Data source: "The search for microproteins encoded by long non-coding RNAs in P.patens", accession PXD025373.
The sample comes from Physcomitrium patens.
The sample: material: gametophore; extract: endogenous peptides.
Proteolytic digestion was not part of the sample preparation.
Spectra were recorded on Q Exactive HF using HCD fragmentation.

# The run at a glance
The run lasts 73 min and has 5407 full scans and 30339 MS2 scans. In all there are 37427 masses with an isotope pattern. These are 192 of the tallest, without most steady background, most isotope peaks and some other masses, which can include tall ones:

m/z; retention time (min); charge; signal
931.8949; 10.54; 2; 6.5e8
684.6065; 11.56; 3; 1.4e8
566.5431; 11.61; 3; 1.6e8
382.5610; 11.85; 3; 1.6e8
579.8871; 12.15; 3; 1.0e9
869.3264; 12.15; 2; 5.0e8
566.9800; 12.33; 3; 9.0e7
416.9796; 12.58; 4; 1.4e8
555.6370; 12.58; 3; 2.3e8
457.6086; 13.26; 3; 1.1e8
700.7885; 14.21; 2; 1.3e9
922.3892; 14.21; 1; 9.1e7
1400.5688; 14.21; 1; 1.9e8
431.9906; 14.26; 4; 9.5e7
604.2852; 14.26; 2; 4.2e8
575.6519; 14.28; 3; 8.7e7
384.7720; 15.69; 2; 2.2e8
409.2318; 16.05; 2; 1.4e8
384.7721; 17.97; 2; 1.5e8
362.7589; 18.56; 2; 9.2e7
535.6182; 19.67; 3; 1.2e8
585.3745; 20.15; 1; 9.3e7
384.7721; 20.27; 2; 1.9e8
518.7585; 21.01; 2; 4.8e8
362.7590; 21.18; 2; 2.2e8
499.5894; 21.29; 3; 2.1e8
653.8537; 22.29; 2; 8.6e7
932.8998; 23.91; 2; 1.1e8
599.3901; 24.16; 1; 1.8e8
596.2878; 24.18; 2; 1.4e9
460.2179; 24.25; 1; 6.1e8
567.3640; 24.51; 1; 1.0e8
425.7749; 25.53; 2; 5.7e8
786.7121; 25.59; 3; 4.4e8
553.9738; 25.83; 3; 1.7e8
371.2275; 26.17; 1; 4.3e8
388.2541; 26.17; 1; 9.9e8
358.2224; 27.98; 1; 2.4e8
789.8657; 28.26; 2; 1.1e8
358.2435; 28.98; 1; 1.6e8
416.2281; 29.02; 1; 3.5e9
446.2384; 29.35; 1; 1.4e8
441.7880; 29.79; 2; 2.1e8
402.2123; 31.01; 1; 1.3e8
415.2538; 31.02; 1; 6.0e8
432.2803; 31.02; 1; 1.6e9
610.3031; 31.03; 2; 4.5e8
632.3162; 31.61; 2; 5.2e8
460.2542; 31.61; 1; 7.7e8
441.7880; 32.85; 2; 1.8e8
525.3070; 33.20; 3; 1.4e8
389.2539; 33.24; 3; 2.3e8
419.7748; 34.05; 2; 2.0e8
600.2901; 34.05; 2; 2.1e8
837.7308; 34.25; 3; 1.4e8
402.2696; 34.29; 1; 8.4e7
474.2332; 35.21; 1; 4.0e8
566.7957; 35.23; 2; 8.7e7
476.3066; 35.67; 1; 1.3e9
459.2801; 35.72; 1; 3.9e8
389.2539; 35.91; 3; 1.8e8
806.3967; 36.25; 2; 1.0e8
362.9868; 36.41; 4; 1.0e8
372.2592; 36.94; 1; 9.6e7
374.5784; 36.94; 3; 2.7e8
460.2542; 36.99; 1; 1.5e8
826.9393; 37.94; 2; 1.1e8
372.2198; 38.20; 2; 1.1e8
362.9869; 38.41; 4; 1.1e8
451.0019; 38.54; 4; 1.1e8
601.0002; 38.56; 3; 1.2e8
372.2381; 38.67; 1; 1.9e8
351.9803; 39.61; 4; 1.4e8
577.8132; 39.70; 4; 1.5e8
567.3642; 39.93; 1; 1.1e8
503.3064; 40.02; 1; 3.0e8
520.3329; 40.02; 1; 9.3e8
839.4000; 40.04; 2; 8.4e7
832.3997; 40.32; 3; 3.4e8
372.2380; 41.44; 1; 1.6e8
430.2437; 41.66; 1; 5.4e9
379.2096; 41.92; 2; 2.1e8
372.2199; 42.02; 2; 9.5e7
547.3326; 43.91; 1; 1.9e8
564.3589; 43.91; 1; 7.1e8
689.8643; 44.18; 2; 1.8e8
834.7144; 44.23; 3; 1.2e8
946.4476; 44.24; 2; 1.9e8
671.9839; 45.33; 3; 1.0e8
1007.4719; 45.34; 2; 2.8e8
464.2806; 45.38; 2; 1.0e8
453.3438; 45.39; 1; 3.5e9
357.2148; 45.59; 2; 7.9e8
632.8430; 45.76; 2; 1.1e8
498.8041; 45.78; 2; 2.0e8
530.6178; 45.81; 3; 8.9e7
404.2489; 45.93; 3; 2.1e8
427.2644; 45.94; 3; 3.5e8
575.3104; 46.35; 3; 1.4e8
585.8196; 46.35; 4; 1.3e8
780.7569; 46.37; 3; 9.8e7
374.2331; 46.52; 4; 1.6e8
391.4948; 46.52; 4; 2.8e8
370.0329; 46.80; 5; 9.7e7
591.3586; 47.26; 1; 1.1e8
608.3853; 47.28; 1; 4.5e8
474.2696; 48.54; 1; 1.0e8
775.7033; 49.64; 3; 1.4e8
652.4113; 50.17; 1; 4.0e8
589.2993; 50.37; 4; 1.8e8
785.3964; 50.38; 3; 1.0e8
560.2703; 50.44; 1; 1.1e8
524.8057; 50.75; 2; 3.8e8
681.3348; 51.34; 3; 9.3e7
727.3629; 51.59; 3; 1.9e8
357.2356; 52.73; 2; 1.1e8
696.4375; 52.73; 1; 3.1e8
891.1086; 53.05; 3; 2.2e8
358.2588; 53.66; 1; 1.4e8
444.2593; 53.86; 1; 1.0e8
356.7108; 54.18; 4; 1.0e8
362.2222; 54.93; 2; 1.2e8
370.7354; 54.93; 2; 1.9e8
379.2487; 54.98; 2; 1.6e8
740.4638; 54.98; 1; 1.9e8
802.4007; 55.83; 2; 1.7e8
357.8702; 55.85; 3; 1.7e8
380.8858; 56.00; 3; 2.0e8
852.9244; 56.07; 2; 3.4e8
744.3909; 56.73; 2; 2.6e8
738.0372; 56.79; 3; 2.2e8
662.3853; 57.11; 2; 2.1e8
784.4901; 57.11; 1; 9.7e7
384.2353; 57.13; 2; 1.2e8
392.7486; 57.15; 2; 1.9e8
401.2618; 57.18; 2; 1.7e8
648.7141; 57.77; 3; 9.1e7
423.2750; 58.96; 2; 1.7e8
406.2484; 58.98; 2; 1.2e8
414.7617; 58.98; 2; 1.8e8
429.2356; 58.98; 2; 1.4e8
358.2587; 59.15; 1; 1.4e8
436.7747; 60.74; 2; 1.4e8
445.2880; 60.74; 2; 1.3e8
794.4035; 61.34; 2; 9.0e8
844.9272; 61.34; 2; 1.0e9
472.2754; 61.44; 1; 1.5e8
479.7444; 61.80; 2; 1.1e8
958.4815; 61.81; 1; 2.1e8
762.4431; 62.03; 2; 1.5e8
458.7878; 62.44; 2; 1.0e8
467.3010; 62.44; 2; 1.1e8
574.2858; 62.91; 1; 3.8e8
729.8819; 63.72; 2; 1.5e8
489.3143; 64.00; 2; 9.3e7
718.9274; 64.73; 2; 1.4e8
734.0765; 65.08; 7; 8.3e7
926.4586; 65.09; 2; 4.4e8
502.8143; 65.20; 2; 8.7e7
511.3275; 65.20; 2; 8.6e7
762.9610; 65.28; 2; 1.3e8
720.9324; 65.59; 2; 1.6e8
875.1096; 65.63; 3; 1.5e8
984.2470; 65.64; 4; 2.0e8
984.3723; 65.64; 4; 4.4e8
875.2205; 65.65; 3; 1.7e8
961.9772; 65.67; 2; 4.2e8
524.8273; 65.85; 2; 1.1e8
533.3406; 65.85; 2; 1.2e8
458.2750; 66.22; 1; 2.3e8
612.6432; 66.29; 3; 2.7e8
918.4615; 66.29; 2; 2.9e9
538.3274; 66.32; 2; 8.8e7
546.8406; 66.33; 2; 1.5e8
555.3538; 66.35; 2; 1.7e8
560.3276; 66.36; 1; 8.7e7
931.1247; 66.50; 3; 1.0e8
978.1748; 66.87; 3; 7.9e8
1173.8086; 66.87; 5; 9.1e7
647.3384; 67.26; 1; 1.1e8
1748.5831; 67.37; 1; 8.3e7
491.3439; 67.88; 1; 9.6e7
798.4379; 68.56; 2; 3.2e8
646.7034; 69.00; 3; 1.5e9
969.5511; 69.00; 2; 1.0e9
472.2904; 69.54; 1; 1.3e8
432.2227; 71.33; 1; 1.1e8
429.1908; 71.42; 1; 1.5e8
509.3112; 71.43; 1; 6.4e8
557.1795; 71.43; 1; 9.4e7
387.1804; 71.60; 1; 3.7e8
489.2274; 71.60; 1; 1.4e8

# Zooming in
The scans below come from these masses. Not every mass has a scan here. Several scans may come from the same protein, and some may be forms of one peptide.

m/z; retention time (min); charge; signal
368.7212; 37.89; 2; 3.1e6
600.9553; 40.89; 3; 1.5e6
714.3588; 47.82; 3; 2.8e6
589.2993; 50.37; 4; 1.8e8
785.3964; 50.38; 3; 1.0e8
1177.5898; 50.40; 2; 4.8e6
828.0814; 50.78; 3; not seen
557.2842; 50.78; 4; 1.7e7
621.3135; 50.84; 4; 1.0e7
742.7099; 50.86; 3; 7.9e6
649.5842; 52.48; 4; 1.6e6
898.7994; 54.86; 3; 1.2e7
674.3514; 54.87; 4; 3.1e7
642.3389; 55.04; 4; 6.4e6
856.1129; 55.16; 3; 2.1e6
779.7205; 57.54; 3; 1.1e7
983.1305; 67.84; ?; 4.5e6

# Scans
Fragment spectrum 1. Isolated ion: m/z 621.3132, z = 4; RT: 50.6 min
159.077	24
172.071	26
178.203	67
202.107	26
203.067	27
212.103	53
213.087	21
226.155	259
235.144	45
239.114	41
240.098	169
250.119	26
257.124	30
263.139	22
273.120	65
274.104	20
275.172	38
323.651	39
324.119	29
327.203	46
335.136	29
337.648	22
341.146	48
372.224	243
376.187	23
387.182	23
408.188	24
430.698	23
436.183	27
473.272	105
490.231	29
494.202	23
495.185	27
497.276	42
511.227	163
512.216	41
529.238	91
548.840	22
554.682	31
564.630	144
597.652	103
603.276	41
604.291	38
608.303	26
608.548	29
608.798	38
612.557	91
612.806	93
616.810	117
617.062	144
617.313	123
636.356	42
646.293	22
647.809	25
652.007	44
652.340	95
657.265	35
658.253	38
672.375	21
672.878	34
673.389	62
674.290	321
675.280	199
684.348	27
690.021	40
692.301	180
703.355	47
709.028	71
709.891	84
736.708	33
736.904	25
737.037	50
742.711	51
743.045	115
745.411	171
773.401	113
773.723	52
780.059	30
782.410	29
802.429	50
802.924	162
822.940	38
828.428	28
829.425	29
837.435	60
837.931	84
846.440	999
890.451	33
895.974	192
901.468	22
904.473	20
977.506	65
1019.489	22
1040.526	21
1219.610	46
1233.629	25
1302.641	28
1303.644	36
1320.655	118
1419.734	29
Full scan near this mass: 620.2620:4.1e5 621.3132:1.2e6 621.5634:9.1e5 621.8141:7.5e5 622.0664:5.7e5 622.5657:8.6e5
Fragment assignments: 275.172 = y2 | 372.224 = y3 | 473.272 = y4 | 673.389 = y6 | 802.429 = y7 | 636.356 = y11(2+) | 709.891 = y12(2+) | 745.411 = y13(2+) | 497.276 = y13(3+) | 802.924 = y14(2+) | 846.440 = y15(2+) | 564.630 = y15(3+) | 895.974 = y16(2+) | 597.652 = y16(3+) | 977.506 = y17(2+) | 652.007 = y17(3+) | 690.021 = y18(3+) | 709.028 = y19(3+) | 742.711 = y20(3+) | 257.124 = b2 | 529.238 = b5 | 692.301 = b6 | 736.904 = y13-NH3(2+) | 837.435 = y15-H2O(2+) | 837.931 = y15-NH3(2+) | 239.114 = b2-H2O | 240.098 = b2-NH3 | 341.146 = b3-NH3 | 511.227 = b5-H2O | 512.216 = b5-NH3 | 674.290 = b6-H2O | 675.280 = b6-NH3 | 616.810 = p-H2O(4+) | 617.062 = p-NH3(4+) | 159.077 = int TG | 172.071 = int GN | 203.067 = int SD | 226.155 = int PK | 235.144 = int YV-CO | 263.139 = int YV | 273.120 = int TGN | 274.104 = int SDA | 327.203 = int TPK | 335.136 = int GNY | 436.183 = int TGNY | 617.313 = p-NH3(4+) 13C | 652.340 = y17(3+) 13C | 743.045 = y20(3+) 13C
Proposed sequence: QQTGNYVSDAFNRAKETVTPKQ 99%
From: Uncharacterized protein (LOC112289950, A9SU25)

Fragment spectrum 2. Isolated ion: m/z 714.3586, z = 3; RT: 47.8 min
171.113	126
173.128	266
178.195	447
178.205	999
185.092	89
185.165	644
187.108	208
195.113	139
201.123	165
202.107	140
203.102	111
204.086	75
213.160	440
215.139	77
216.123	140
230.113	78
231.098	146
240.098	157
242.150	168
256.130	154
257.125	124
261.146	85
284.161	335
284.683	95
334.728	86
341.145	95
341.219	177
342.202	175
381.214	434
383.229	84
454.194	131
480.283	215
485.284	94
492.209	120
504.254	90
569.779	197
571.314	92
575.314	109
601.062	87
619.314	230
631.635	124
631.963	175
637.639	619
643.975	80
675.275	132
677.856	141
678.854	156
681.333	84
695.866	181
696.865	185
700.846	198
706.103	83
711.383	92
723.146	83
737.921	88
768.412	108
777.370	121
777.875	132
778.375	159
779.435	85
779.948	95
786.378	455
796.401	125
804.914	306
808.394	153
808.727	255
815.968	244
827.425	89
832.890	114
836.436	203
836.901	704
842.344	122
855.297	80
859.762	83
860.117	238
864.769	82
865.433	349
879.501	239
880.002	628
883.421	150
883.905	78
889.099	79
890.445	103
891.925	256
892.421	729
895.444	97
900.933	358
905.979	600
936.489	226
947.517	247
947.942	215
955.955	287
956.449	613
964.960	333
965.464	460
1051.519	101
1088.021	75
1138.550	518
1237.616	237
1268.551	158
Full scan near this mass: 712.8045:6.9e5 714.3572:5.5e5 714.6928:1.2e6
Fragment assignments: 936.489 = y8 | 1051.519 = y9 | 1138.550 = y10 | 569.779 = y10(2+) | 1237.616 = y11 | 619.314 = y11(2+) | 700.846 = y12(2+) | 786.378 = y14(2+) | 836.901 = y15(2+) | 900.933 = y16(2+) | 964.960 = y17(2+) | 681.333 = y18(3+) | 213.160 = b2 | 341.219 = b3 | 231.098 = y2-H2O | 777.370 = y14-H2O(2+) | 891.925 = y16-H2O(2+) | 892.421 = y16-NH3(2+) | 955.955 = y17-H2O(2+) | 956.449 = y17-NH3(2+) | 185.165 = a2 | 485.284 = int RAKE | 777.875 = y14-H2O(2+) 13C | 778.375 = y14-H2O(2+) 13C2 | 965.464 = y17(2+) 13C
Proposed sequence: VLQQTGNYVSDAFNRAKET 99%
From: Uncharacterized protein (LOC112289950, A9SU25)

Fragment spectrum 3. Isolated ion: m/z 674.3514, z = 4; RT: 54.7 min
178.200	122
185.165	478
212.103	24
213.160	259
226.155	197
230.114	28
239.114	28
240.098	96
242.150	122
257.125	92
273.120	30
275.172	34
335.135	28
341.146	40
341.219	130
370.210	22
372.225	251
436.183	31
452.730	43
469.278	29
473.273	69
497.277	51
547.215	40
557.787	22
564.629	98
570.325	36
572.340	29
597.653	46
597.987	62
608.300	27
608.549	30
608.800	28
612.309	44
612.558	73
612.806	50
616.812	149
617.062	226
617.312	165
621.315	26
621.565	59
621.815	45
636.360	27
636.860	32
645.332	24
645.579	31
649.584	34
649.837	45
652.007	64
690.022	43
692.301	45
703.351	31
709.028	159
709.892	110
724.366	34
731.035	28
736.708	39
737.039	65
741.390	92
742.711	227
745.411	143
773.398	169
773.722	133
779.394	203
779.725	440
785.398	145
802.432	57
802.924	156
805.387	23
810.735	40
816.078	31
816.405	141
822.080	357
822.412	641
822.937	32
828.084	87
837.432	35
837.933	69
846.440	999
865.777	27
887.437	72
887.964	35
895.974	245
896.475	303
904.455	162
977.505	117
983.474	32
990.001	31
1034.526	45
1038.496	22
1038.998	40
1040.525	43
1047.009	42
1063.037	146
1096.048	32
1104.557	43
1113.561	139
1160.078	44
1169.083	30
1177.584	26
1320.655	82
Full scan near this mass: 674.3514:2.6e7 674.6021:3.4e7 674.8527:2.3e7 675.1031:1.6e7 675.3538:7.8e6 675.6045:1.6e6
Compared with scan 1, this peptide measures about 212.15 Da heavier. The peaks in common include that scan's y15(3+), y16(2+), y16(3+), y17(2+), y17(3+), y18(3+), y19(3+) and y20(3+). Shifted by that mass: that scan's b2 to 469.278 (b4 here), b5 to 741.390 (b7 here), b6 to 904.455 (b8 here).
Fragment assignments: 275.172 = y2 | 372.225 = y3 | 473.273 = y4 | 572.340 = y5 | 802.432 = y7 | 636.360 = y11(2+) | 709.892 = y12(2+) | 745.411 = y13(2+) | 497.277 = y13(3+) | 802.924 = y14(2+) | 846.440 = y15(2+) | 564.629 = y15(3+) | 895.974 = y16(2+) | 597.653 = y16(3+) | 977.505 = y17(2+) | 652.007 = y17(3+) | 1034.526 = y18(2+) | 690.022 = y18(3+) | 1063.037 = y19(2+) | 709.028 = y19(3+) | 1113.561 = y20(2+) | 742.711 = y20(3+) | 1177.584 = y21(2+) | 785.398 = y21(3+) | 828.084 = y22(3+) | 621.315 = y22(4+) | 865.777 = y23(3+) | 649.584 = y23(4+) | 213.160 = b2 | 341.219 = b3 | 469.278 = b4 | 570.325 = b5 | 741.390 = b7 | 904.455 = b8 | 837.432 = y15-H2O(2+) | 837.933 = y15-NH3(2+) | 1104.557 = y20-H2O(2+) | 1169.083 = y21-NH3(2+) | 724.366 = b7-NH3 | 185.165 = a2 | 212.103 = int QT-H2O | 226.155 = int PK | 230.114 = int QT | 242.150 = int LQ | 257.125 = int QQ | 273.120 = int TGN | 335.135 = int GNY | 370.210 = int LQQ | 436.183 = int TGNY | 597.987 = y16(3+) 13C | 621.565 = y22(4+) 13C | 621.815 = y22(4+) 13C2 | 636.860 = y11(2+) 13C | 649.837 = y23(4+) 13C | 896.475 = y16(2+) 13C
Proposed sequence: VLQQTGNYVSDAFNRAKETVTPKQ 99%
From: Uncharacterized protein (LOC112289950, A9SU25)

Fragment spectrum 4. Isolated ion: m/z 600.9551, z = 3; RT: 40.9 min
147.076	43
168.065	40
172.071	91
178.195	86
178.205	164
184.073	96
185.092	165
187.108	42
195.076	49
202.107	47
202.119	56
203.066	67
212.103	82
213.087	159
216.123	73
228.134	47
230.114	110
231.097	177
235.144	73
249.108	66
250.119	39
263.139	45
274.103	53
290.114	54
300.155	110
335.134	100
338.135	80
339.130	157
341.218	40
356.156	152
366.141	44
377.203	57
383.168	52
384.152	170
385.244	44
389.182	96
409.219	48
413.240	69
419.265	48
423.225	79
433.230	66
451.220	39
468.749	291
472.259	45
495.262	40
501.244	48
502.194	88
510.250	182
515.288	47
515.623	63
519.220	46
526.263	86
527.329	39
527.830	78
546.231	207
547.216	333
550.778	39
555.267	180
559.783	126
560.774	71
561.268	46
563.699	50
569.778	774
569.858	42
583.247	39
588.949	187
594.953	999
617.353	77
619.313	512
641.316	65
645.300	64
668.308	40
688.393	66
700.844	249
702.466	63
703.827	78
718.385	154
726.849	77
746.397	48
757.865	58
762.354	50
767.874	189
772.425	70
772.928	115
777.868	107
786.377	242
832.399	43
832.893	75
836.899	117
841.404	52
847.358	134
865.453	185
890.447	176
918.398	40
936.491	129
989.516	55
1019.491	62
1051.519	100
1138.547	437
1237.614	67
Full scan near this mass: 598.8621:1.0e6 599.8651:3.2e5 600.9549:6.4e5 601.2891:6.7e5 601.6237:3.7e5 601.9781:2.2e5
Compared with scan 2, this peptide measures about 340.21 Da lighter. Shared peaks include scan 2's y9, y10, y10(2+), y11, y11(2+), y12(2+), y14(2+) and y15(2+).
Fragment assignments: 249.108 = y2 | 377.203 = y3 | 718.385 = y6 | 865.453 = y7 | 433.230 = y7(2+) | 936.491 = y8 | 468.749 = y8(2+) | 1051.519 = y9 | 526.263 = y9(2+) | 1138.547 = y10 | 569.778 = y10(2+) | 1237.614 = y11 | 619.313 = y11(2+) | 700.844 = y12(2+) | 757.865 = y13(2+) | 786.377 = y14(2+) | 836.899 = y15(2+) | 230.114 = b2 | 841.404 = b15(2+) | 231.097 = y2-H2O | 560.774 = y10-H2O(2+) | 561.268 = y10-NH3(2+) | 777.868 = y14-NH3(2+) | 212.103 = b2-H2O | 213.087 = b2-NH3 | 383.168 = b4-H2O | 384.152 = b4-NH3 | 546.231 = b5-H2O | 547.216 = b5-NH3 | 645.300 = b6-H2O | 847.358 = b8-H2O | 918.398 = b9-H2O | 668.308 = b12-H2O(2+) | 703.827 = b13-H2O(2+) | 767.874 = b14-H2O(2+) | 832.399 = b15-H2O(2+) | 832.893 = b15-NH3(2+) | 202.119 = a2 | 594.953 = p-H2O(3+) | 172.071 = int GN | 187.108 = int VS | 203.066 = int SD | 235.144 = int YV-CO | 263.139 = int YV | 274.103 = int SDA | 335.134 = int GNY
Proposed sequence: QTGNYVSDAFNRAKET 99%
From: Uncharacterized protein (LOC112289950, A9SU25)

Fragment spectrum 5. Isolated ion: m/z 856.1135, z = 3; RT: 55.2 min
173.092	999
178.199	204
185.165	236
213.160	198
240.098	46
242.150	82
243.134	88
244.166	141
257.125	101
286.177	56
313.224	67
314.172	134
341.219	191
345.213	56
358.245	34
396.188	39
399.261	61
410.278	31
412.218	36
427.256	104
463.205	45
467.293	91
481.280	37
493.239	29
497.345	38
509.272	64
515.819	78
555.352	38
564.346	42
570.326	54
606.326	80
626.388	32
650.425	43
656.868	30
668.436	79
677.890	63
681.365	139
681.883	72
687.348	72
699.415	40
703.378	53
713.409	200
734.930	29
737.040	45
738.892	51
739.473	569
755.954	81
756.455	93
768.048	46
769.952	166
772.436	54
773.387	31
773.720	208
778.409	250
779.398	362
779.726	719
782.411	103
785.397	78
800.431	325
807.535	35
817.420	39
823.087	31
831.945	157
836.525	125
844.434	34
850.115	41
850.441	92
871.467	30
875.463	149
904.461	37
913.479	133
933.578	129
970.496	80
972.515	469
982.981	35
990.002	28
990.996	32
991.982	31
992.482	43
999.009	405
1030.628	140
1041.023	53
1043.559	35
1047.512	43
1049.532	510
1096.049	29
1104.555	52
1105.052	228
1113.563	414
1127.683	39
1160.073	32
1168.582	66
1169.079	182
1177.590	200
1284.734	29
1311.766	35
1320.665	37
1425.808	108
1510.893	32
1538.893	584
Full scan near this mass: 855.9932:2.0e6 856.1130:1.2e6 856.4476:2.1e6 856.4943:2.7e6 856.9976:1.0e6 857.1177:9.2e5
Compared with scan 3, the neutral mass is about 128.06 Da lighter. Recurring here: that scan's b2, b3, b5 and b8. Moved by the same mass, divided by the ion's charge: that scan's y3 to 244.166 (y2 here), y4 to 345.213 (y3 here), y14(2+) to 738.892 (y13(2+) here), y15(2+) to 782.411 (y14(2+) here), y16(2+) to 831.945 (y15(2+) here).
Fragment assignments: 244.166 = y2 | 345.213 = y3 | 738.892 = y13(2+) | 782.411 = y14(2+) | 831.945 = y15(2+) | 913.479 = y16(2+) | 970.496 = y17(2+) | 999.009 = y18(2+) | 1049.532 = y19(2+) | 1113.563 = y20(2+) | 1177.590 = y21(2+) | 785.397 = y21(3+) | 823.087 = y22(3+) | 213.160 = b2 | 341.219 = b3 | 570.326 = b5 | 904.461 = b8 | 427.256 = y4-NH3 | 990.002 = y18-H2O(2+) | 1041.023 = y19-NH3(2+) | 1104.555 = y20-H2O(2+) | 1105.052 = y20-NH3(2+) | 1168.582 = y21-H2O(2+) | 1169.079 = y21-NH3(2+) | 185.165 = a2 | 313.224 = a3 | 850.115 = p-H2O(3+) | 850.441 = p-NH3(3+)
Proposed sequence: VLQQTGNYVSDAFNRAKETVTPK 99%
From: Uncharacterized protein (LOC112289950, A9SU25)
Apparently also in the isolation window: LEAIKLAPPPPPSGGLPG (2+, m/z 855.99): 173.092 = y2 | 243.134 = b2 | 286.177 = y3 | 314.172 = b3 | 555.352 = b5 | 668.436 = b6 | 739.473 = b7 | 778.409 = y9 | 836.525 = b8 | 875.463 = y10 | 933.578 = b9 | 972.515 = y11 | 1030.628 = b10 | 1043.559 = y12 | 1127.683 = b11 | 1284.734 = y14 | 1311.766 = b13 | 1425.808 = b15 | 1538.893 = b16

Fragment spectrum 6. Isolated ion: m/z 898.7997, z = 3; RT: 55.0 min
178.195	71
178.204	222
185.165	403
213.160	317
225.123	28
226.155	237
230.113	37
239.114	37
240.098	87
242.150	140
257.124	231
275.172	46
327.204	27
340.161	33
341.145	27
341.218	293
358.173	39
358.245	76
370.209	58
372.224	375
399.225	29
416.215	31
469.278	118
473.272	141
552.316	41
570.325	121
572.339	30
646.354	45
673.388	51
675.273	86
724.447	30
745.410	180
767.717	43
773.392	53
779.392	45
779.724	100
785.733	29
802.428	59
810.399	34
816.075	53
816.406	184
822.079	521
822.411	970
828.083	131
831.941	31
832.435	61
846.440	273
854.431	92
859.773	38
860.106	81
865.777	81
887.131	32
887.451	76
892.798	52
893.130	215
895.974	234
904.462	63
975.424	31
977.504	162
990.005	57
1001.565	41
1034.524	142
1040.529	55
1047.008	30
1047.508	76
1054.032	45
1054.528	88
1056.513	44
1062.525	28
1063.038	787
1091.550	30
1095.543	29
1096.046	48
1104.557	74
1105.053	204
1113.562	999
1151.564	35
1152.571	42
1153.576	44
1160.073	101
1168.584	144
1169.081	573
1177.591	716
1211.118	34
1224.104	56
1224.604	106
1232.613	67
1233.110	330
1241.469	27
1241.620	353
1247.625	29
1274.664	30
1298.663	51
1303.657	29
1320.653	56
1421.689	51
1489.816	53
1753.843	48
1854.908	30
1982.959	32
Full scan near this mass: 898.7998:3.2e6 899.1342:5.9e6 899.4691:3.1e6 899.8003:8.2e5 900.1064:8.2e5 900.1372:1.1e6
Same neutral mass as scan 3, in a different charge state and at about the same time. Shared peaks include that scan's y16(2+), y17(2+), y18(2+), y19(2+), y20(2+), y21(2+), y22(3+) and y23(3+).
Fragment assignments: 275.172 = y2 | 372.224 = y3 | 473.272 = y4 | 572.339 = y5 | 673.388 = y6 | 802.428 = y7 | 1001.565 = y9 | 1489.816 = y13 | 745.410 = y13(2+) | 846.440 = y15(2+) | 895.974 = y16(2+) | 977.504 = y17(2+) | 1034.524 = y18(2+) | 1063.038 = y19(2+) | 1113.562 = y20(2+) | 1177.591 = y21(2+) | 1241.620 = y22(2+) | 828.083 = y22(3+) | 865.777 = y23(3+) | 213.160 = b2 | 341.218 = b3 | 469.278 = b4 | 570.325 = b5 | 1274.664 = b23(2+) | 1054.032 = y19-H2O(2+) | 1054.528 = y19-NH3(2+) | 1104.557 = y20-H2O(2+) | 1105.053 = y20-NH3(2+) | 1168.584 = y21-H2O(2+) | 1169.081 = y21-NH3(2+) | 1232.613 = y22-H2O(2+) | 1233.110 = y22-NH3(2+) | 552.316 = b5-H2O | 1153.576 = b21-NH3(2+) | 185.165 = a2 | 892.798 = p-H2O(3+) | 893.130 = p-NH3(3+) | 226.155 = int PK | 230.113 = int QT | 242.150 = int LQ | 257.124 = int QQ | 327.204 = int TPK | 340.161 = int QQT-H2O | 358.173 = int QQT | 370.209 = int LQQ | 399.225 = int TVTP
Proposed sequence: VLQQTGNYVSDAFNRAKETVTPKQ 99%
From: Uncharacterized protein (LOC112289950, A9SU25)

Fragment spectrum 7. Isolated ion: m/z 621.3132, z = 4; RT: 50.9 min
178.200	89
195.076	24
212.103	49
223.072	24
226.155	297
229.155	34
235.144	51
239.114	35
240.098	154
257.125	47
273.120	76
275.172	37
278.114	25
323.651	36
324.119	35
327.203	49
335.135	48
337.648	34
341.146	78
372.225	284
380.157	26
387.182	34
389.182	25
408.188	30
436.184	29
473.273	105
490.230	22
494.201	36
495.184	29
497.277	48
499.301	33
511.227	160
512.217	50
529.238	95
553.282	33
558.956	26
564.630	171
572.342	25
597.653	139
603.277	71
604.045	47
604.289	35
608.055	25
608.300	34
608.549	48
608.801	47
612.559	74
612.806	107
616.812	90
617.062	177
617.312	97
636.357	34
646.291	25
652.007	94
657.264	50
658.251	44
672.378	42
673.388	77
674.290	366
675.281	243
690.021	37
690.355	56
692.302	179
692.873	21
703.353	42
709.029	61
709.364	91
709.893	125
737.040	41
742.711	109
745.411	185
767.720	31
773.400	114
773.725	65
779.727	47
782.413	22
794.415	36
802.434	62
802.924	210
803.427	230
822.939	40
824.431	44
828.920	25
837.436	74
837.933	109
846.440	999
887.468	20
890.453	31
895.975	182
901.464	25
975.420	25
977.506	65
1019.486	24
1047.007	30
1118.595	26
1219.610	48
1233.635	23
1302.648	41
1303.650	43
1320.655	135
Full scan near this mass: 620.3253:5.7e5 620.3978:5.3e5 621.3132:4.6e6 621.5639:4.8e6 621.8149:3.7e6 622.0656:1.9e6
The same precursor as scan 1 and at about the same time. Recurring here: scan 1's y15(3+), y16(2+), y16(3+), y17(2+), y17(3+), y18(3+), y19(3+) and y20(3+).
Fragment assignments: 275.172 = y2 | 372.225 = y3 | 473.273 = y4 | 572.342 = y5 | 673.388 = y6 | 802.434 = y7 | 636.357 = y11(2+) | 709.893 = y12(2+) | 745.411 = y13(2+) | 497.277 = y13(3+) | 802.924 = y14(2+) | 846.440 = y15(2+) | 564.630 = y15(3+) | 895.975 = y16(2+) | 597.653 = y16(3+) | 977.506 = y17(2+) | 652.007 = y17(3+) | 690.021 = y18(3+) | 709.029 = y19(3+) | 742.711 = y20(3+) | 257.125 = b2 | 529.238 = b5 | 692.302 = b6 | 794.415 = y14-NH3(2+) | 837.436 = y15-H2O(2+) | 837.933 = y15-NH3(2+) | 887.468 = y16-NH3(2+) | 239.114 = b2-H2O | 240.098 = b2-NH3 | 341.146 = b3-NH3 | 511.227 = b5-H2O | 674.290 = b6-H2O | 675.281 = b6-NH3 | 975.420 = b9-H2O | 1047.007 = b19-H2O(2+) | 616.812 = p-H2O(4+) | 617.062 = p-NH3(4+) | 226.155 = int PK | 273.120 = int TGN | 278.114 = int NY | 327.203 = int TPK | 335.135 = int GNY | 436.184 = int TGNY | 617.312 = p-NH3(4+) 13C | 690.355 = y18(3+) 13C | 709.364 = y19(3+) 13C | 803.427 = y14(2+) 13C
Proposed sequence: QQTGNYVSDAFNRAKETVTPKQ 99%
From: Uncharacterized protein (LOC112289950, A9SU25)

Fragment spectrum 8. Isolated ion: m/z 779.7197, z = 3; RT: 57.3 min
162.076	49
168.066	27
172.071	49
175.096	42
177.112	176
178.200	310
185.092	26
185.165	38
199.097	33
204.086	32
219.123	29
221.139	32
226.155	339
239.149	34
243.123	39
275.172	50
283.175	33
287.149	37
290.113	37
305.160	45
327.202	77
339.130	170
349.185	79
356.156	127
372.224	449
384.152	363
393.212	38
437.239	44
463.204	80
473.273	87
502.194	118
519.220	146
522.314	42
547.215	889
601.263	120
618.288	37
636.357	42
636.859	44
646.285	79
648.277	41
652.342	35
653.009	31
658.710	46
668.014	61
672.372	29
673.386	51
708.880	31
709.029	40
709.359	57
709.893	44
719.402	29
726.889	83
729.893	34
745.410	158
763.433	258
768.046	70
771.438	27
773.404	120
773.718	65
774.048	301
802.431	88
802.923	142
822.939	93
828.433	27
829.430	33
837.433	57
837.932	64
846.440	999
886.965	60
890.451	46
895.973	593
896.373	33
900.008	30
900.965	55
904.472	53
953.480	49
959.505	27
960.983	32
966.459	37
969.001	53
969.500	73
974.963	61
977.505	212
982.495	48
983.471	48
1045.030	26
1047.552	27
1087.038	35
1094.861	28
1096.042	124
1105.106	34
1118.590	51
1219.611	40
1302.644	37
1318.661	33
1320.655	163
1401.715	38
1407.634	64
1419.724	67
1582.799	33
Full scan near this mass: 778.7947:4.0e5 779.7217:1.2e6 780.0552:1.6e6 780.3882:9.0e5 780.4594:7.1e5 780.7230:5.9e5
Compared with scan 1, this peptide measures about 145.09 Da lighter. Shared peaks include that scan's y11(2+), y12(2+), y13(2+), y14(2+), y15(2+), y16(2+), y17(2+) and y19(3+). Shifted by that mass: that scan's b5 to 384.152 (b4 here), b6 to 547.215 (b5 here).
Fragment assignments: 275.172 = y2 | 372.224 = y3 | 473.273 = y4 | 673.386 = y6 | 802.431 = y7 | 636.357 = y11(2+) | 709.893 = y12(2+) | 745.410 = y13(2+) | 802.923 = y14(2+) | 846.440 = y15(2+) | 895.973 = y16(2+) | 977.505 = y17(2+) | 709.029 = y19(3+) | 384.152 = b4 | 547.215 = b5 | 646.285 = b6 | 1407.634 = b13 | 983.471 = b18(2+) | 1096.042 = b20(2+) | 837.433 = y15-H2O(2+) | 837.932 = y15-NH3(2+) | 886.965 = y16-H2O(2+) | 969.001 = y17-NH3(2+) | 974.963 = b18-NH3(2+) | 1087.038 = b20-H2O(2+) | 185.092 = a2 | 356.156 = a4 | 519.220 = a5 | 618.288 = a6 | 773.718 = p-H2O(3+) | 774.048 = p-NH3(3+) | 172.071 = int GN | 226.155 = int PK | 327.202 = int TPK | 636.859 = y11(2+) 13C | 709.359 = y19(3+) 13C | 969.500 = y17-NH3(2+) 13C
Proposed sequence: [-17.0265]-QTGNYVSDAFNRAKETVTPKQ 99%
From: Uncharacterized protein (LOC112289950, A9SU25)

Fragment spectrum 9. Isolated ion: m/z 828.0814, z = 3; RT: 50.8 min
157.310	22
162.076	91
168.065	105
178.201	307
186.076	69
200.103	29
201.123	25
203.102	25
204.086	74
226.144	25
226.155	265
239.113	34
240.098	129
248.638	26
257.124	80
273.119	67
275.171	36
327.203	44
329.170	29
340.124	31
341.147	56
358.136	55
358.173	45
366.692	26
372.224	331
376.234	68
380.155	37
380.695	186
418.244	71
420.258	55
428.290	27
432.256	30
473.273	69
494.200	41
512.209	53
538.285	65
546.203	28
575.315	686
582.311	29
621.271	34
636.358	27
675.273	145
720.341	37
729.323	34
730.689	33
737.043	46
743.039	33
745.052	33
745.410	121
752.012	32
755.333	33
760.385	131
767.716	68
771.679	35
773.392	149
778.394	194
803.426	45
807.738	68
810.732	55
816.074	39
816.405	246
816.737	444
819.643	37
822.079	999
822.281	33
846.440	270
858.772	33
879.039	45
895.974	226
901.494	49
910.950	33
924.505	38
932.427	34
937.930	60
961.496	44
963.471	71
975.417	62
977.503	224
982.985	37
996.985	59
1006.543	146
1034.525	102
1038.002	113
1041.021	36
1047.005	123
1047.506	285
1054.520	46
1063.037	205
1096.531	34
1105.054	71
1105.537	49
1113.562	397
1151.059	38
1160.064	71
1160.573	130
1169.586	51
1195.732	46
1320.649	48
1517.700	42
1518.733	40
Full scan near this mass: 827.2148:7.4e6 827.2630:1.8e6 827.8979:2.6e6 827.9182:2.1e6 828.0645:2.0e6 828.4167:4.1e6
The same neutral mass as scan 1, at another charge and at about the same time. Recurring here: that scan's y2, y3, y4, y11(2+), y13(2+), y15(2+), y16(2+) and y17(2+).
Fragment assignments: 275.171 = y2 | 372.224 = y3 | 473.273 = y4 | 636.358 = y11(2+) | 745.410 = y13(2+) | 846.440 = y15(2+) | 895.974 = y16(2+) | 977.503 = y17(2+) | 1034.525 = y18(2+) | 1063.037 = y19(2+) | 1113.562 = y20(2+) | 257.124 = b2 | 358.173 = b3 | 1054.520 = y19-NH3(2+) | 1105.054 = y20-NH3(2+) | 239.113 = b2-H2O | 240.098 = b2-NH3 | 341.147 = b3-NH3 | 512.209 = b5-NH3 | 675.273 = b6-NH3 | 975.417 = b9-H2O | 1047.005 = b19-H2O(2+) | 1047.506 = b19-NH3(2+) | 1160.064 = b21-NH3(2+) | 822.079 = p-H2O(3+) | 201.123 = int TV | 226.155 = int PK | 273.119 = int TGN | 327.203 = int TPK | 1160.573 = b21-NH3(2+) 13C
Proposed sequence: QQTGNYVSDAFNRAKETVTPKQ 99%
From: Uncharacterized protein (LOC112289950, A9SU25)

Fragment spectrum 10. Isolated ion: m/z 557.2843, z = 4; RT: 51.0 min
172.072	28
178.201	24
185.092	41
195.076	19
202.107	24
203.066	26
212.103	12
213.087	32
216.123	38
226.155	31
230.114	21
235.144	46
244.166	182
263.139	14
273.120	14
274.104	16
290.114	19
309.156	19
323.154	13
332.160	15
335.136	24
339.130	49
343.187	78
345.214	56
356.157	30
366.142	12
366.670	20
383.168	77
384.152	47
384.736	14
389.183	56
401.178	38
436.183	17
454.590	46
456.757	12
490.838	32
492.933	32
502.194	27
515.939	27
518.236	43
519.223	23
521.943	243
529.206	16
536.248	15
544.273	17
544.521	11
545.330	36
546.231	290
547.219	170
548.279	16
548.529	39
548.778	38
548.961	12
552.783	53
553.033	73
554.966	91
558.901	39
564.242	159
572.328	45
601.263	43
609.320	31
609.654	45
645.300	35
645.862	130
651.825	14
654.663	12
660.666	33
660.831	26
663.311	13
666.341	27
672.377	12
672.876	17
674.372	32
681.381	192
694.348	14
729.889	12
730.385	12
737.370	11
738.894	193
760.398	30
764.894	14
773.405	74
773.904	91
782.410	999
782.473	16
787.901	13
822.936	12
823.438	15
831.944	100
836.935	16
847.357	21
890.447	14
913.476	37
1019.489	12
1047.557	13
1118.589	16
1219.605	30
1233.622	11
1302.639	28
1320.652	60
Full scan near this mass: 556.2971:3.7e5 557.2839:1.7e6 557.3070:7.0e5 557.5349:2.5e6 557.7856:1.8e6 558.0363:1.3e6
Compared with scan 5, the neutral mass is about 340.21 Da lighter. Recurring here: that scan's y2, y3, y13(2+), y14(2+), y15(2+) and y16(2+). Moved by the same mass: scan 5's b5 to 230.114 (b2 here), b8 to 564.242 (b5 here).
Fragment assignments: 244.166 = y2 | 345.214 = y3 | 545.330 = y5 | 674.372 = y6 | 572.328 = y10(2+) | 645.862 = y11(2+) | 681.381 = y12(2+) | 454.590 = y12(3+) | 738.894 = y13(2+) | 492.933 = y13(3+) | 782.410 = y14(2+) | 521.943 = y14(3+) | 831.944 = y15(2+) | 554.966 = y15(3+) | 913.476 = y16(2+) | 609.320 = y16(3+) | 666.341 = y18(3+) | 230.114 = b2 | 401.178 = b4 | 564.242 = b5 | 663.311 = b6 | 226.155 = y2-H2O | 672.377 = y12-H2O(2+) | 729.889 = y13-H2O(2+) | 730.385 = y13-NH3(2+) | 773.405 = y14-H2O(2+) | 773.904 = y14-NH3(2+) | 822.936 = y15-H2O(2+) | 823.438 = y15-NH3(2+) | 212.103 = b2-H2O | 213.087 = b2-NH3 | 383.168 = b4-H2O | 384.152 = b4-NH3 | 546.231 = b5-H2O | 547.219 = b5-NH3 | 645.300 = b6-H2O | 847.357 = b8-H2O | 536.248 = a5 | 552.783 = p-H2O(4+) | 553.033 = p-NH3(4+) | 172.072 = int GN | 203.066 = int SD | 235.144 = int YV-CO | 263.139 = int YV | 273.120 = int TGN | 274.104 = int SDA | 335.136 = int GNY | 436.183 = int TGNY | 609.654 = y16(3+) 13C | 672.876 = y12-H2O(2+) 13C
Proposed sequence: QTGNYVSDAFNRAKETVTPK 99%
From: Uncharacterized protein (LOC112289950, A9SU25)

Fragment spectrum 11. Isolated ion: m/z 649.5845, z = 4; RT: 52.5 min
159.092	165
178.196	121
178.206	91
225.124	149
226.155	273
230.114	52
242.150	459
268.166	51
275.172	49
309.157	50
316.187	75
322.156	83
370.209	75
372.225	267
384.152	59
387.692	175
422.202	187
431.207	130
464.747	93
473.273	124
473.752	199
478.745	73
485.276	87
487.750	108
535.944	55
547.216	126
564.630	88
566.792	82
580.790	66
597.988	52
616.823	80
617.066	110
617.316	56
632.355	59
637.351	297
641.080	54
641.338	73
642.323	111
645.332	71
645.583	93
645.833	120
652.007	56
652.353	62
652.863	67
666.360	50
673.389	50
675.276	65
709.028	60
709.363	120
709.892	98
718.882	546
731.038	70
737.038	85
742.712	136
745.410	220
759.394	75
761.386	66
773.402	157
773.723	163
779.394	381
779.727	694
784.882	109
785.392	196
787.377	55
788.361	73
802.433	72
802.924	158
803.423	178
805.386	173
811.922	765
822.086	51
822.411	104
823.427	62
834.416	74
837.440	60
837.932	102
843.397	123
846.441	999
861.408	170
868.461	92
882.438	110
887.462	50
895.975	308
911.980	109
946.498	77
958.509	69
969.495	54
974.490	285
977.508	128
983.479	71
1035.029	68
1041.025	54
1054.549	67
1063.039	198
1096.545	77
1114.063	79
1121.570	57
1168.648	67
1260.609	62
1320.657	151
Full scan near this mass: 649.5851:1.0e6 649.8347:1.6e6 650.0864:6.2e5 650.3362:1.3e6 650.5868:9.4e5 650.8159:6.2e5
Relative to scan 3, the neutral mass is about 99.07 Da lighter. The peaks in common include that scan's y15(3+), y16(2+), y17(2+), y17(3+), y19(2+), y19(3+), y20(3+) and y21(3+). Shifted by that mass: scan 3's b3 to 242.150 (b2 here), b4 to 370.209 (b3 here), b7 to 642.323 (b6 here), b8 to 805.386 (b7 here).
Fragment assignments: 275.172 = y2 | 372.225 = y3 | 473.273 = y4 | 673.389 = y6 | 802.433 = y7 | 709.892 = y12(2+) | 745.410 = y13(2+) | 802.924 = y14(2+) | 846.441 = y15(2+) | 564.630 = y15(3+) | 895.975 = y16(2+) | 977.508 = y17(2+) | 652.007 = y17(3+) | 1063.039 = y19(2+) | 709.028 = y19(3+) | 742.712 = y20(3+) | 785.392 = y21(3+) | 242.150 = b2 | 370.209 = b3 | 642.323 = b6 | 805.386 = b7 | 837.440 = y15-H2O(2+) | 837.932 = y15-NH3(2+) | 887.462 = y16-NH3(2+) | 225.124 = b2-NH3 | 787.377 = b7-H2O | 788.361 = b7-NH3 | 645.332 = p-NH3(4+) | 645.583 = p-NH3(4+) 13C | 645.833 = p-NH3(4+) 13C2 | 709.363 = y19(3+) 13C | 803.423 = y14(2+) 13C
Proposed sequence: LQQTGNYVSDAFNRAKETVTPKQ 99%
From: Uncharacterized protein (LOC112289950, A9SU25)

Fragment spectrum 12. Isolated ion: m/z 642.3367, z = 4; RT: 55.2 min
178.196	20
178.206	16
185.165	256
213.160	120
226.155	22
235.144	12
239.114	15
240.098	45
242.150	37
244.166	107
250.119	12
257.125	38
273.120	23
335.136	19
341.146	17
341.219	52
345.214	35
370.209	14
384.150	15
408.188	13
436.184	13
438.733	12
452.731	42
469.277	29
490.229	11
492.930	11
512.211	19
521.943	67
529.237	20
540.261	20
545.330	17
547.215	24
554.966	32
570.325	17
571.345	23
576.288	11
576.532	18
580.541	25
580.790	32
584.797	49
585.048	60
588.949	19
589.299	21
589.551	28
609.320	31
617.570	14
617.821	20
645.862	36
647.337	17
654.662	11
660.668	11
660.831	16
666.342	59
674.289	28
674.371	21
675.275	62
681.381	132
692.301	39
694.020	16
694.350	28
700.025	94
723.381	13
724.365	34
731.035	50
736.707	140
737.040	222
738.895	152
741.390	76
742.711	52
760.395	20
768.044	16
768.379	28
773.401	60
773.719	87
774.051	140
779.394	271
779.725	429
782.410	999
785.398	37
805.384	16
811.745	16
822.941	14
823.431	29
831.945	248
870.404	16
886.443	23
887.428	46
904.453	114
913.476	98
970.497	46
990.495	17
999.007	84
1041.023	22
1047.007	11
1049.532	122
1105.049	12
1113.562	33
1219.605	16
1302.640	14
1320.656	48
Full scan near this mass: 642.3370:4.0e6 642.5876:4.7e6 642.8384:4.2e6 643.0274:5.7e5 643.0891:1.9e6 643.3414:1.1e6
Same neutral mass as scan 5, at another charge and at about the same time. Shared peaks include that scan's y14(2+), y15(2+), y16(2+), y17(2+), y18(2+), y19(2+), y20(2+) and y21(3+).
Fragment assignments: 244.166 = y2 | 345.214 = y3 | 545.330 = y5 | 674.371 = y6 | 645.862 = y11(2+) | 681.381 = y12(2+) | 738.895 = y13(2+) | 492.930 = y13(3+) | 782.410 = y14(2+) | 521.943 = y14(3+) | 831.945 = y15(2+) | 554.966 = y15(3+) | 913.476 = y16(2+) | 609.320 = y16(3+) | 970.497 = y17(2+) | 647.337 = y17(3+) | 999.007 = y18(2+) | 666.342 = y18(3+) | 1049.532 = y19(2+) | 700.025 = y19(3+) | 1113.562 = y20(2+) | 742.711 = y20(3+) | 785.398 = y21(3+) | 589.299 = y21(4+) | 617.570 = y22(4+) | 213.160 = b2 | 341.219 = b3 | 469.277 = b4 | 570.325 = b5 | 741.390 = b7 | 904.453 = b8 | 226.155 = y2-H2O | 773.401 = y14-H2O(2+) | 822.941 = y15-H2O(2+) | 823.431 = y15-NH3(2+) | 990.495 = y18-NH3(2+) | 1041.023 = y19-NH3(2+) | 1105.049 = y20-NH3(2+) | 723.381 = b7-H2O | 724.365 = b7-NH3 | 886.443 = b8-H2O | 887.428 = b8-NH3 | 185.165 = a2 | 242.150 = int LQ | 257.125 = int QQ | 273.120 = int TGN | 335.136 = int GNY | 370.209 = int LQQ | 436.184 = int TGNY | 589.551 = y21(4+) 13C | 617.821 = y22(4+) 13C
Proposed sequence: VLQQTGNYVSDAFNRAKETVTPK 99%
From: Uncharacterized protein (LOC112289950, A9SU25)

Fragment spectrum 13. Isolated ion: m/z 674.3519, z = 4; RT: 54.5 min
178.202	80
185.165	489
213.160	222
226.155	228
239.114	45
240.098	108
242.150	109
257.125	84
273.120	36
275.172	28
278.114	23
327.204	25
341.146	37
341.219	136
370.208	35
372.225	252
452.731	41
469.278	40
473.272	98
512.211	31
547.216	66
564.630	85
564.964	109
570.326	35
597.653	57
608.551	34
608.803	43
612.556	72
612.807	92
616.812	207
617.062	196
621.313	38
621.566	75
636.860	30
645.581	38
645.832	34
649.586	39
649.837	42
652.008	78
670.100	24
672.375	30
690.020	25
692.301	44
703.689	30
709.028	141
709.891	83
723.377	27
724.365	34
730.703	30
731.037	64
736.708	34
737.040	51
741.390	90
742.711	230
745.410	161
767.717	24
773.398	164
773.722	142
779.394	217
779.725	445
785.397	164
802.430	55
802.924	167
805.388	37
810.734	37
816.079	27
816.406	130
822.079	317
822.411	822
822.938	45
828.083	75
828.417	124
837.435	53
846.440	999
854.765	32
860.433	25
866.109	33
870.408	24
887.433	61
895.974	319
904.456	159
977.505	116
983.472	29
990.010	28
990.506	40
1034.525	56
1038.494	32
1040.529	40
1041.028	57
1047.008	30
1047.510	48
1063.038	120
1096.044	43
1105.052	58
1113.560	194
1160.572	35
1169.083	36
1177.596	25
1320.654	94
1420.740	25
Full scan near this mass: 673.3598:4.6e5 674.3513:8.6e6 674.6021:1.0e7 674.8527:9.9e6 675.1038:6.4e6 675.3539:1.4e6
The same neutral mass as scan 6, at another charge and at about the same time. The peaks in common include scan 6's y15(2+), y16(2+), y17(2+), y18(2+), y19(2+), y20(2+), y21(2+) and y22(3+).
Fragment assignments: 275.172 = y2 | 372.225 = y3 | 473.272 = y4 | 802.430 = y7 | 709.891 = y12(2+) | 745.410 = y13(2+) | 802.924 = y14(2+) | 846.440 = y15(2+) | 564.630 = y15(3+) | 895.974 = y16(2+) | 597.653 = y16(3+) | 977.505 = y17(2+) | 652.008 = y17(3+) | 1034.525 = y18(2+) | 690.020 = y18(3+) | 1063.038 = y19(2+) | 709.028 = y19(3+) | 1113.560 = y20(2+) | 742.711 = y20(3+) | 1177.596 = y21(2+) | 785.397 = y21(3+) | 828.083 = y22(3+) | 621.313 = y22(4+) | 649.586 = y23(4+) | 213.160 = b2 | 341.219 = b3 | 469.278 = b4 | 570.326 = b5 | 741.390 = b7 | 904.456 = b8 | 837.435 = y15-H2O(2+) | 1105.052 = y20-NH3(2+) | 1169.083 = y21-NH3(2+) | 723.377 = b7-H2O | 724.365 = b7-NH3 | 887.433 = b8-NH3 | 185.165 = a2 | 670.100 = p-NH3(4+) | 226.155 = int PK | 242.150 = int LQ | 257.125 = int QQ | 273.120 = int TGN | 278.114 = int NY | 327.204 = int TPK | 370.208 = int LQQ | 564.964 = y15(3+) 13C | 621.566 = y22(4+) 13C | 649.837 = y23(4+) 13C | 828.417 = y22(3+) 13C
Proposed sequence: VLQQTGNYVSDAFNRAKETVTPKQ 99%
From: Uncharacterized protein (LOC112289950, A9SU25)

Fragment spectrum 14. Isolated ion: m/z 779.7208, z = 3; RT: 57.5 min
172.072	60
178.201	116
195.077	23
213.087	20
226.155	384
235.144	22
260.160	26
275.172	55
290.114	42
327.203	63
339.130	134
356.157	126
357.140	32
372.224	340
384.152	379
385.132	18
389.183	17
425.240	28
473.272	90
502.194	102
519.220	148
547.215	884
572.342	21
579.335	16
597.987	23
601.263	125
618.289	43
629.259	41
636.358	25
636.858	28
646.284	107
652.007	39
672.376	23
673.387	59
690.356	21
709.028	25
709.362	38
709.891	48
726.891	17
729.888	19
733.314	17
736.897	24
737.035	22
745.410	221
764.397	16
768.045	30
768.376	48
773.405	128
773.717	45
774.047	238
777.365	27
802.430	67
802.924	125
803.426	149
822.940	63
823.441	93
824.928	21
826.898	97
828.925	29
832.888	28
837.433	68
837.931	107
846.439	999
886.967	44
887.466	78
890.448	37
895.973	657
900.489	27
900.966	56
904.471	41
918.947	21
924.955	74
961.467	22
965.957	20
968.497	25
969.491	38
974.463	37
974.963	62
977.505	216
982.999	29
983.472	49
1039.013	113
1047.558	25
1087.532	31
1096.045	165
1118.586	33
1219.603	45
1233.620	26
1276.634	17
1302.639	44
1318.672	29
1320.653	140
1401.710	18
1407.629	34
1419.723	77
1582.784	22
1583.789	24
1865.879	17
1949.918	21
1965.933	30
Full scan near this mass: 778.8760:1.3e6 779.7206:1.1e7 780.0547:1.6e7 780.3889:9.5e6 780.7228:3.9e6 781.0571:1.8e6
Same precursor as scan 8 and at about the same time. Recurring here: that scan's y11(2+), y12(2+), y13(2+), y14(2+), y15(2+), y16(2+), y17(2+) and y19(3+).
Fragment assignments: 275.172 = y2 | 372.224 = y3 | 473.272 = y4 | 572.342 = y5 | 673.387 = y6 | 802.430 = y7 | 579.335 = y10(2+) | 636.358 = y11(2+) | 709.891 = y12(2+) | 745.410 = y13(2+) | 802.924 = y14(2+) | 846.439 = y15(2+) | 895.973 = y16(2+) | 977.505 = y17(2+) | 709.028 = y19(3+) | 213.087 = b2 | 384.152 = b4 | 547.215 = b5 | 646.284 = b6 | 733.314 = b7 | 1407.629 = b13 | 832.888 = b15(2+) | 1965.933 = b18 | 983.472 = b18(2+) | 1096.045 = b20(2+) | 736.897 = y13-NH3(2+) | 837.433 = y15-H2O(2+) | 837.931 = y15-NH3(2+) | 886.967 = y16-H2O(2+) | 887.466 = y16-NH3(2+) | 968.497 = y17-H2O(2+) | 195.077 = b2-H2O | 629.259 = b6-NH3 | 974.463 = b18-H2O(2+) | 974.963 = b18-NH3(2+) | 1087.532 = b20-NH3(2+) | 356.157 = a4 | 519.220 = a5 | 618.289 = a6 | 773.717 = p-H2O(3+) | 774.047 = p-NH3(3+) | 172.072 = int GN | 226.155 = int PK | 327.203 = int TPK | 636.858 = y11(2+) 13C | 709.362 = y19(3+) 13C | 803.426 = y14(2+) 13C
Proposed sequence: [-17.0265]-QTGNYVSDAFNRAKETVTPKQ 99%
From: Uncharacterized protein (LOC112289950, A9SU25)

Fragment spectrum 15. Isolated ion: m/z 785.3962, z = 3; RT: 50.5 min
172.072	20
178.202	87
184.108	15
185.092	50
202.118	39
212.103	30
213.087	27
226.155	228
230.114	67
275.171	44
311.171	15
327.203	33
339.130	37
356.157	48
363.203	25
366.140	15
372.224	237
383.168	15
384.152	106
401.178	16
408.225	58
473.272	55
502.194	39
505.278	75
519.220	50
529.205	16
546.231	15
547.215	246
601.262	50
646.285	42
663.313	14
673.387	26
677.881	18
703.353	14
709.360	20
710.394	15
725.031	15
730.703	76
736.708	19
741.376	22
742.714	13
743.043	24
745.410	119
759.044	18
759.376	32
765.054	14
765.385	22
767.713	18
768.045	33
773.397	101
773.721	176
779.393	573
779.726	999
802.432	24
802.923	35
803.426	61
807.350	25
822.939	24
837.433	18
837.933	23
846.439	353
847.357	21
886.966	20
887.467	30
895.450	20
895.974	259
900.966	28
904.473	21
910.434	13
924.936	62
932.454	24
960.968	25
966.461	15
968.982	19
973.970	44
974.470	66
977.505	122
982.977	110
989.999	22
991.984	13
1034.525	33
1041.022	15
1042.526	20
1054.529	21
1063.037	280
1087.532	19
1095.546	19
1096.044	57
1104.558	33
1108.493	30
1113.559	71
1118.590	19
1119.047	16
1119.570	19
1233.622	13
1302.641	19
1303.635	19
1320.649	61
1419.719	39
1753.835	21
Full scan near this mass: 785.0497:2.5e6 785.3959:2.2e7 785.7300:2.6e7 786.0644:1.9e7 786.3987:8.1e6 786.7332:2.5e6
Compared with scan 14, this peptide measures about 17.03 Da heavier. Shared peaks include that scan's y4, y6, y7, y13(2+), y14(2+), y15(2+), y16(2+) and y17(2+). Moved by the same mass, divided by the ion's charge: scan 14's b2 to 230.114, b4 to 401.178, b6 to 663.313, b18(2+) to 991.984, b20(2+) to 1104.558.
Fragment assignments: 275.171 = y2 | 372.224 = y3 | 473.272 = y4 | 673.387 = y6 | 802.432 = y7 | 745.410 = y13(2+) | 802.923 = y14(2+) | 846.439 = y15(2+) | 895.974 = y16(2+) | 977.505 = y17(2+) | 1034.525 = y18(2+) | 1063.037 = y19(2+) | 1113.559 = y20(2+) | 742.714 = y20(3+) | 230.114 = b2 | 401.178 = b4 | 663.313 = b6 | 991.984 = b18(2+) | 1104.558 = b20(2+) | 837.433 = y15-H2O(2+) | 837.933 = y15-NH3(2+) | 886.966 = y16-H2O(2+) | 887.467 = y16-NH3(2+) | 1054.529 = y19-NH3(2+) | 212.103 = b2-H2O | 213.087 = b2-NH3 | 383.168 = b4-H2O | 384.152 = b4-NH3 | 546.231 = b5-H2O | 547.215 = b5-NH3 | 646.285 = b6-NH3 | 847.357 = b8-H2O | 932.454 = b17-H2O(2+) | 982.977 = b18-H2O(2+) | 1095.546 = b20-H2O(2+) | 1096.044 = b20-NH3(2+) | 202.118 = a2 | 779.393 = p-H2O(3+) | 779.726 = p-NH3(3+) | 172.072 = int GN | 226.155 = int PK | 327.203 = int TPK | 743.043 = y20(3+) 13C | 803.426 = y14(2+) 13C
Proposed sequence: QTGNYVSDAFNRAKETVTPKQ 99%
From: Uncharacterized protein (LOC112289950, A9SU25)

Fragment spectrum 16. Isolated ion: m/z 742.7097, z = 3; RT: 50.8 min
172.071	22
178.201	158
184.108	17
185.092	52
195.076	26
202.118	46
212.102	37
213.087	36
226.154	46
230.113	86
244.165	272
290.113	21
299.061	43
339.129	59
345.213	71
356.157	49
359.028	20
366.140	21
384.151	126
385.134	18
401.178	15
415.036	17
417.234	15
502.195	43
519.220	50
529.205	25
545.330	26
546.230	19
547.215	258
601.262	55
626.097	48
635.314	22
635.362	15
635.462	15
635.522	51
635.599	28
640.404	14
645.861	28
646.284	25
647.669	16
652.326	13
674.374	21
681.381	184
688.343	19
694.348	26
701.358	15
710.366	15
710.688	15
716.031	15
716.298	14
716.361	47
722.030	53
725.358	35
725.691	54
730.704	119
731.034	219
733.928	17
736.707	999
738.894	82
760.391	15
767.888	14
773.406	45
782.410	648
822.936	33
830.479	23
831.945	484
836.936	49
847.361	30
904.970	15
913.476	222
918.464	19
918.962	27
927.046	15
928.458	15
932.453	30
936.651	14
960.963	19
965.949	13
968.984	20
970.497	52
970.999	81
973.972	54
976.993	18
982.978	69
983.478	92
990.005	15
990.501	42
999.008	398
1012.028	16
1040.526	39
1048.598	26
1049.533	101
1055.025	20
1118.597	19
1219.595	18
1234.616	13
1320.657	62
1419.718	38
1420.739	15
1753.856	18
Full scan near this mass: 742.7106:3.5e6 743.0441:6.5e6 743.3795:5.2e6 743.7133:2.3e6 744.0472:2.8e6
Same neutral mass as scan 10, at another charge and at about the same time. Recurring here: that scan's y5, y6, y11(2+), y12(2+), y13(2+), y14(2+), y15(2+) and y16(2+).
Fragment assignments: 244.165 = y2 | 345.213 = y3 | 545.330 = y5 | 674.374 = y6 | 645.861 = y11(2+) | 681.381 = y12(2+) | 738.894 = y13(2+) | 782.410 = y14(2+) | 831.945 = y15(2+) | 913.476 = y16(2+) | 970.497 = y17(2+) | 999.008 = y18(2+) | 1049.533 = y19(2+) | 230.113 = b2 | 401.178 = b4 | 226.154 = y2-H2O | 773.406 = y14-H2O(2+) | 822.936 = y15-H2O(2+) | 904.970 = y16-NH3(2+) | 990.005 = y18-H2O(2+) | 990.501 = y18-NH3(2+) | 212.102 = b2-H2O | 213.087 = b2-NH3 | 384.151 = b4-NH3 | 546.230 = b5-H2O | 547.215 = b5-NH3 | 646.284 = b6-NH3 | 847.361 = b8-H2O | 932.453 = b17-H2O(2+) | 982.978 = b18-H2O(2+) | 983.478 = b18-NH3(2+) | 202.118 = a2 | 736.707 = p-H2O(3+) | 172.071 = int GN | 970.999 = y17(2+) 13C
Proposed sequence: QTGNYVSDAFNRAKETVTPK 99%
From: Uncharacterized protein (LOC112289950, A9SU25)

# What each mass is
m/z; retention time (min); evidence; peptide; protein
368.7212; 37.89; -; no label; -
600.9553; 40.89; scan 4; QTGNYVSDAFNRAKET; Uncharacterized protein (A9SU25)
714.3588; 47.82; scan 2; VLQQTGNYVSDAFNRAKET; Uncharacterized protein (A9SU25)
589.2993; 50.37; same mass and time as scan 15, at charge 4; QTGNYVSDAFNRAKETVTPKQ; Uncharacterized protein (A9SU25)
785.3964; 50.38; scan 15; QTGNYVSDAFNRAKETVTPKQ; Uncharacterized protein (A9SU25)
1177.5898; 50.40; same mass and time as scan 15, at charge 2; QTGNYVSDAFNRAKETVTPKQ; Uncharacterized protein (A9SU25)
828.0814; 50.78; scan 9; QQTGNYVSDAFNRAKETVTPKQ; Uncharacterized protein (A9SU25)
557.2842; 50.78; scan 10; QTGNYVSDAFNRAKETVTPK; Uncharacterized protein (A9SU25)
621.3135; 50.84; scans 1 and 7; QQTGNYVSDAFNRAKETVTPKQ; Uncharacterized protein (A9SU25)
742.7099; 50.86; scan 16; QTGNYVSDAFNRAKETVTPK; Uncharacterized protein (A9SU25)
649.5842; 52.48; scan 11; LQQTGNYVSDAFNRAKETVTPKQ; Uncharacterized protein (A9SU25)
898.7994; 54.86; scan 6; VLQQTGNYVSDAFNRAKETVTPKQ; Uncharacterized protein (A9SU25)
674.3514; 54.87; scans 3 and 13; VLQQTGNYVSDAFNRAKETVTPKQ; Uncharacterized protein (A9SU25)
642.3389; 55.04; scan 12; VLQQTGNYVSDAFNRAKETVTPK; Uncharacterized protein (A9SU25)
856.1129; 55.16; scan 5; VLQQTGNYVSDAFNRAKETVTPK; Uncharacterized protein (A9SU25)
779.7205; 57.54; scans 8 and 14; [-17.0265]-QTGNYVSDAFNRAKETVTPKQ; Uncharacterized protein (A9SU25)
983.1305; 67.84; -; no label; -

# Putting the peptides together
- Scans 1, 2, 3, 4, 5, 6, 7, 8, 9, 10, 11, 12, 13, 14, 15 and 16: 8 peptides of Uncharacterized protein (LOC112289950, A9SU25). These scans cover residues 167-190 of its 190 residues.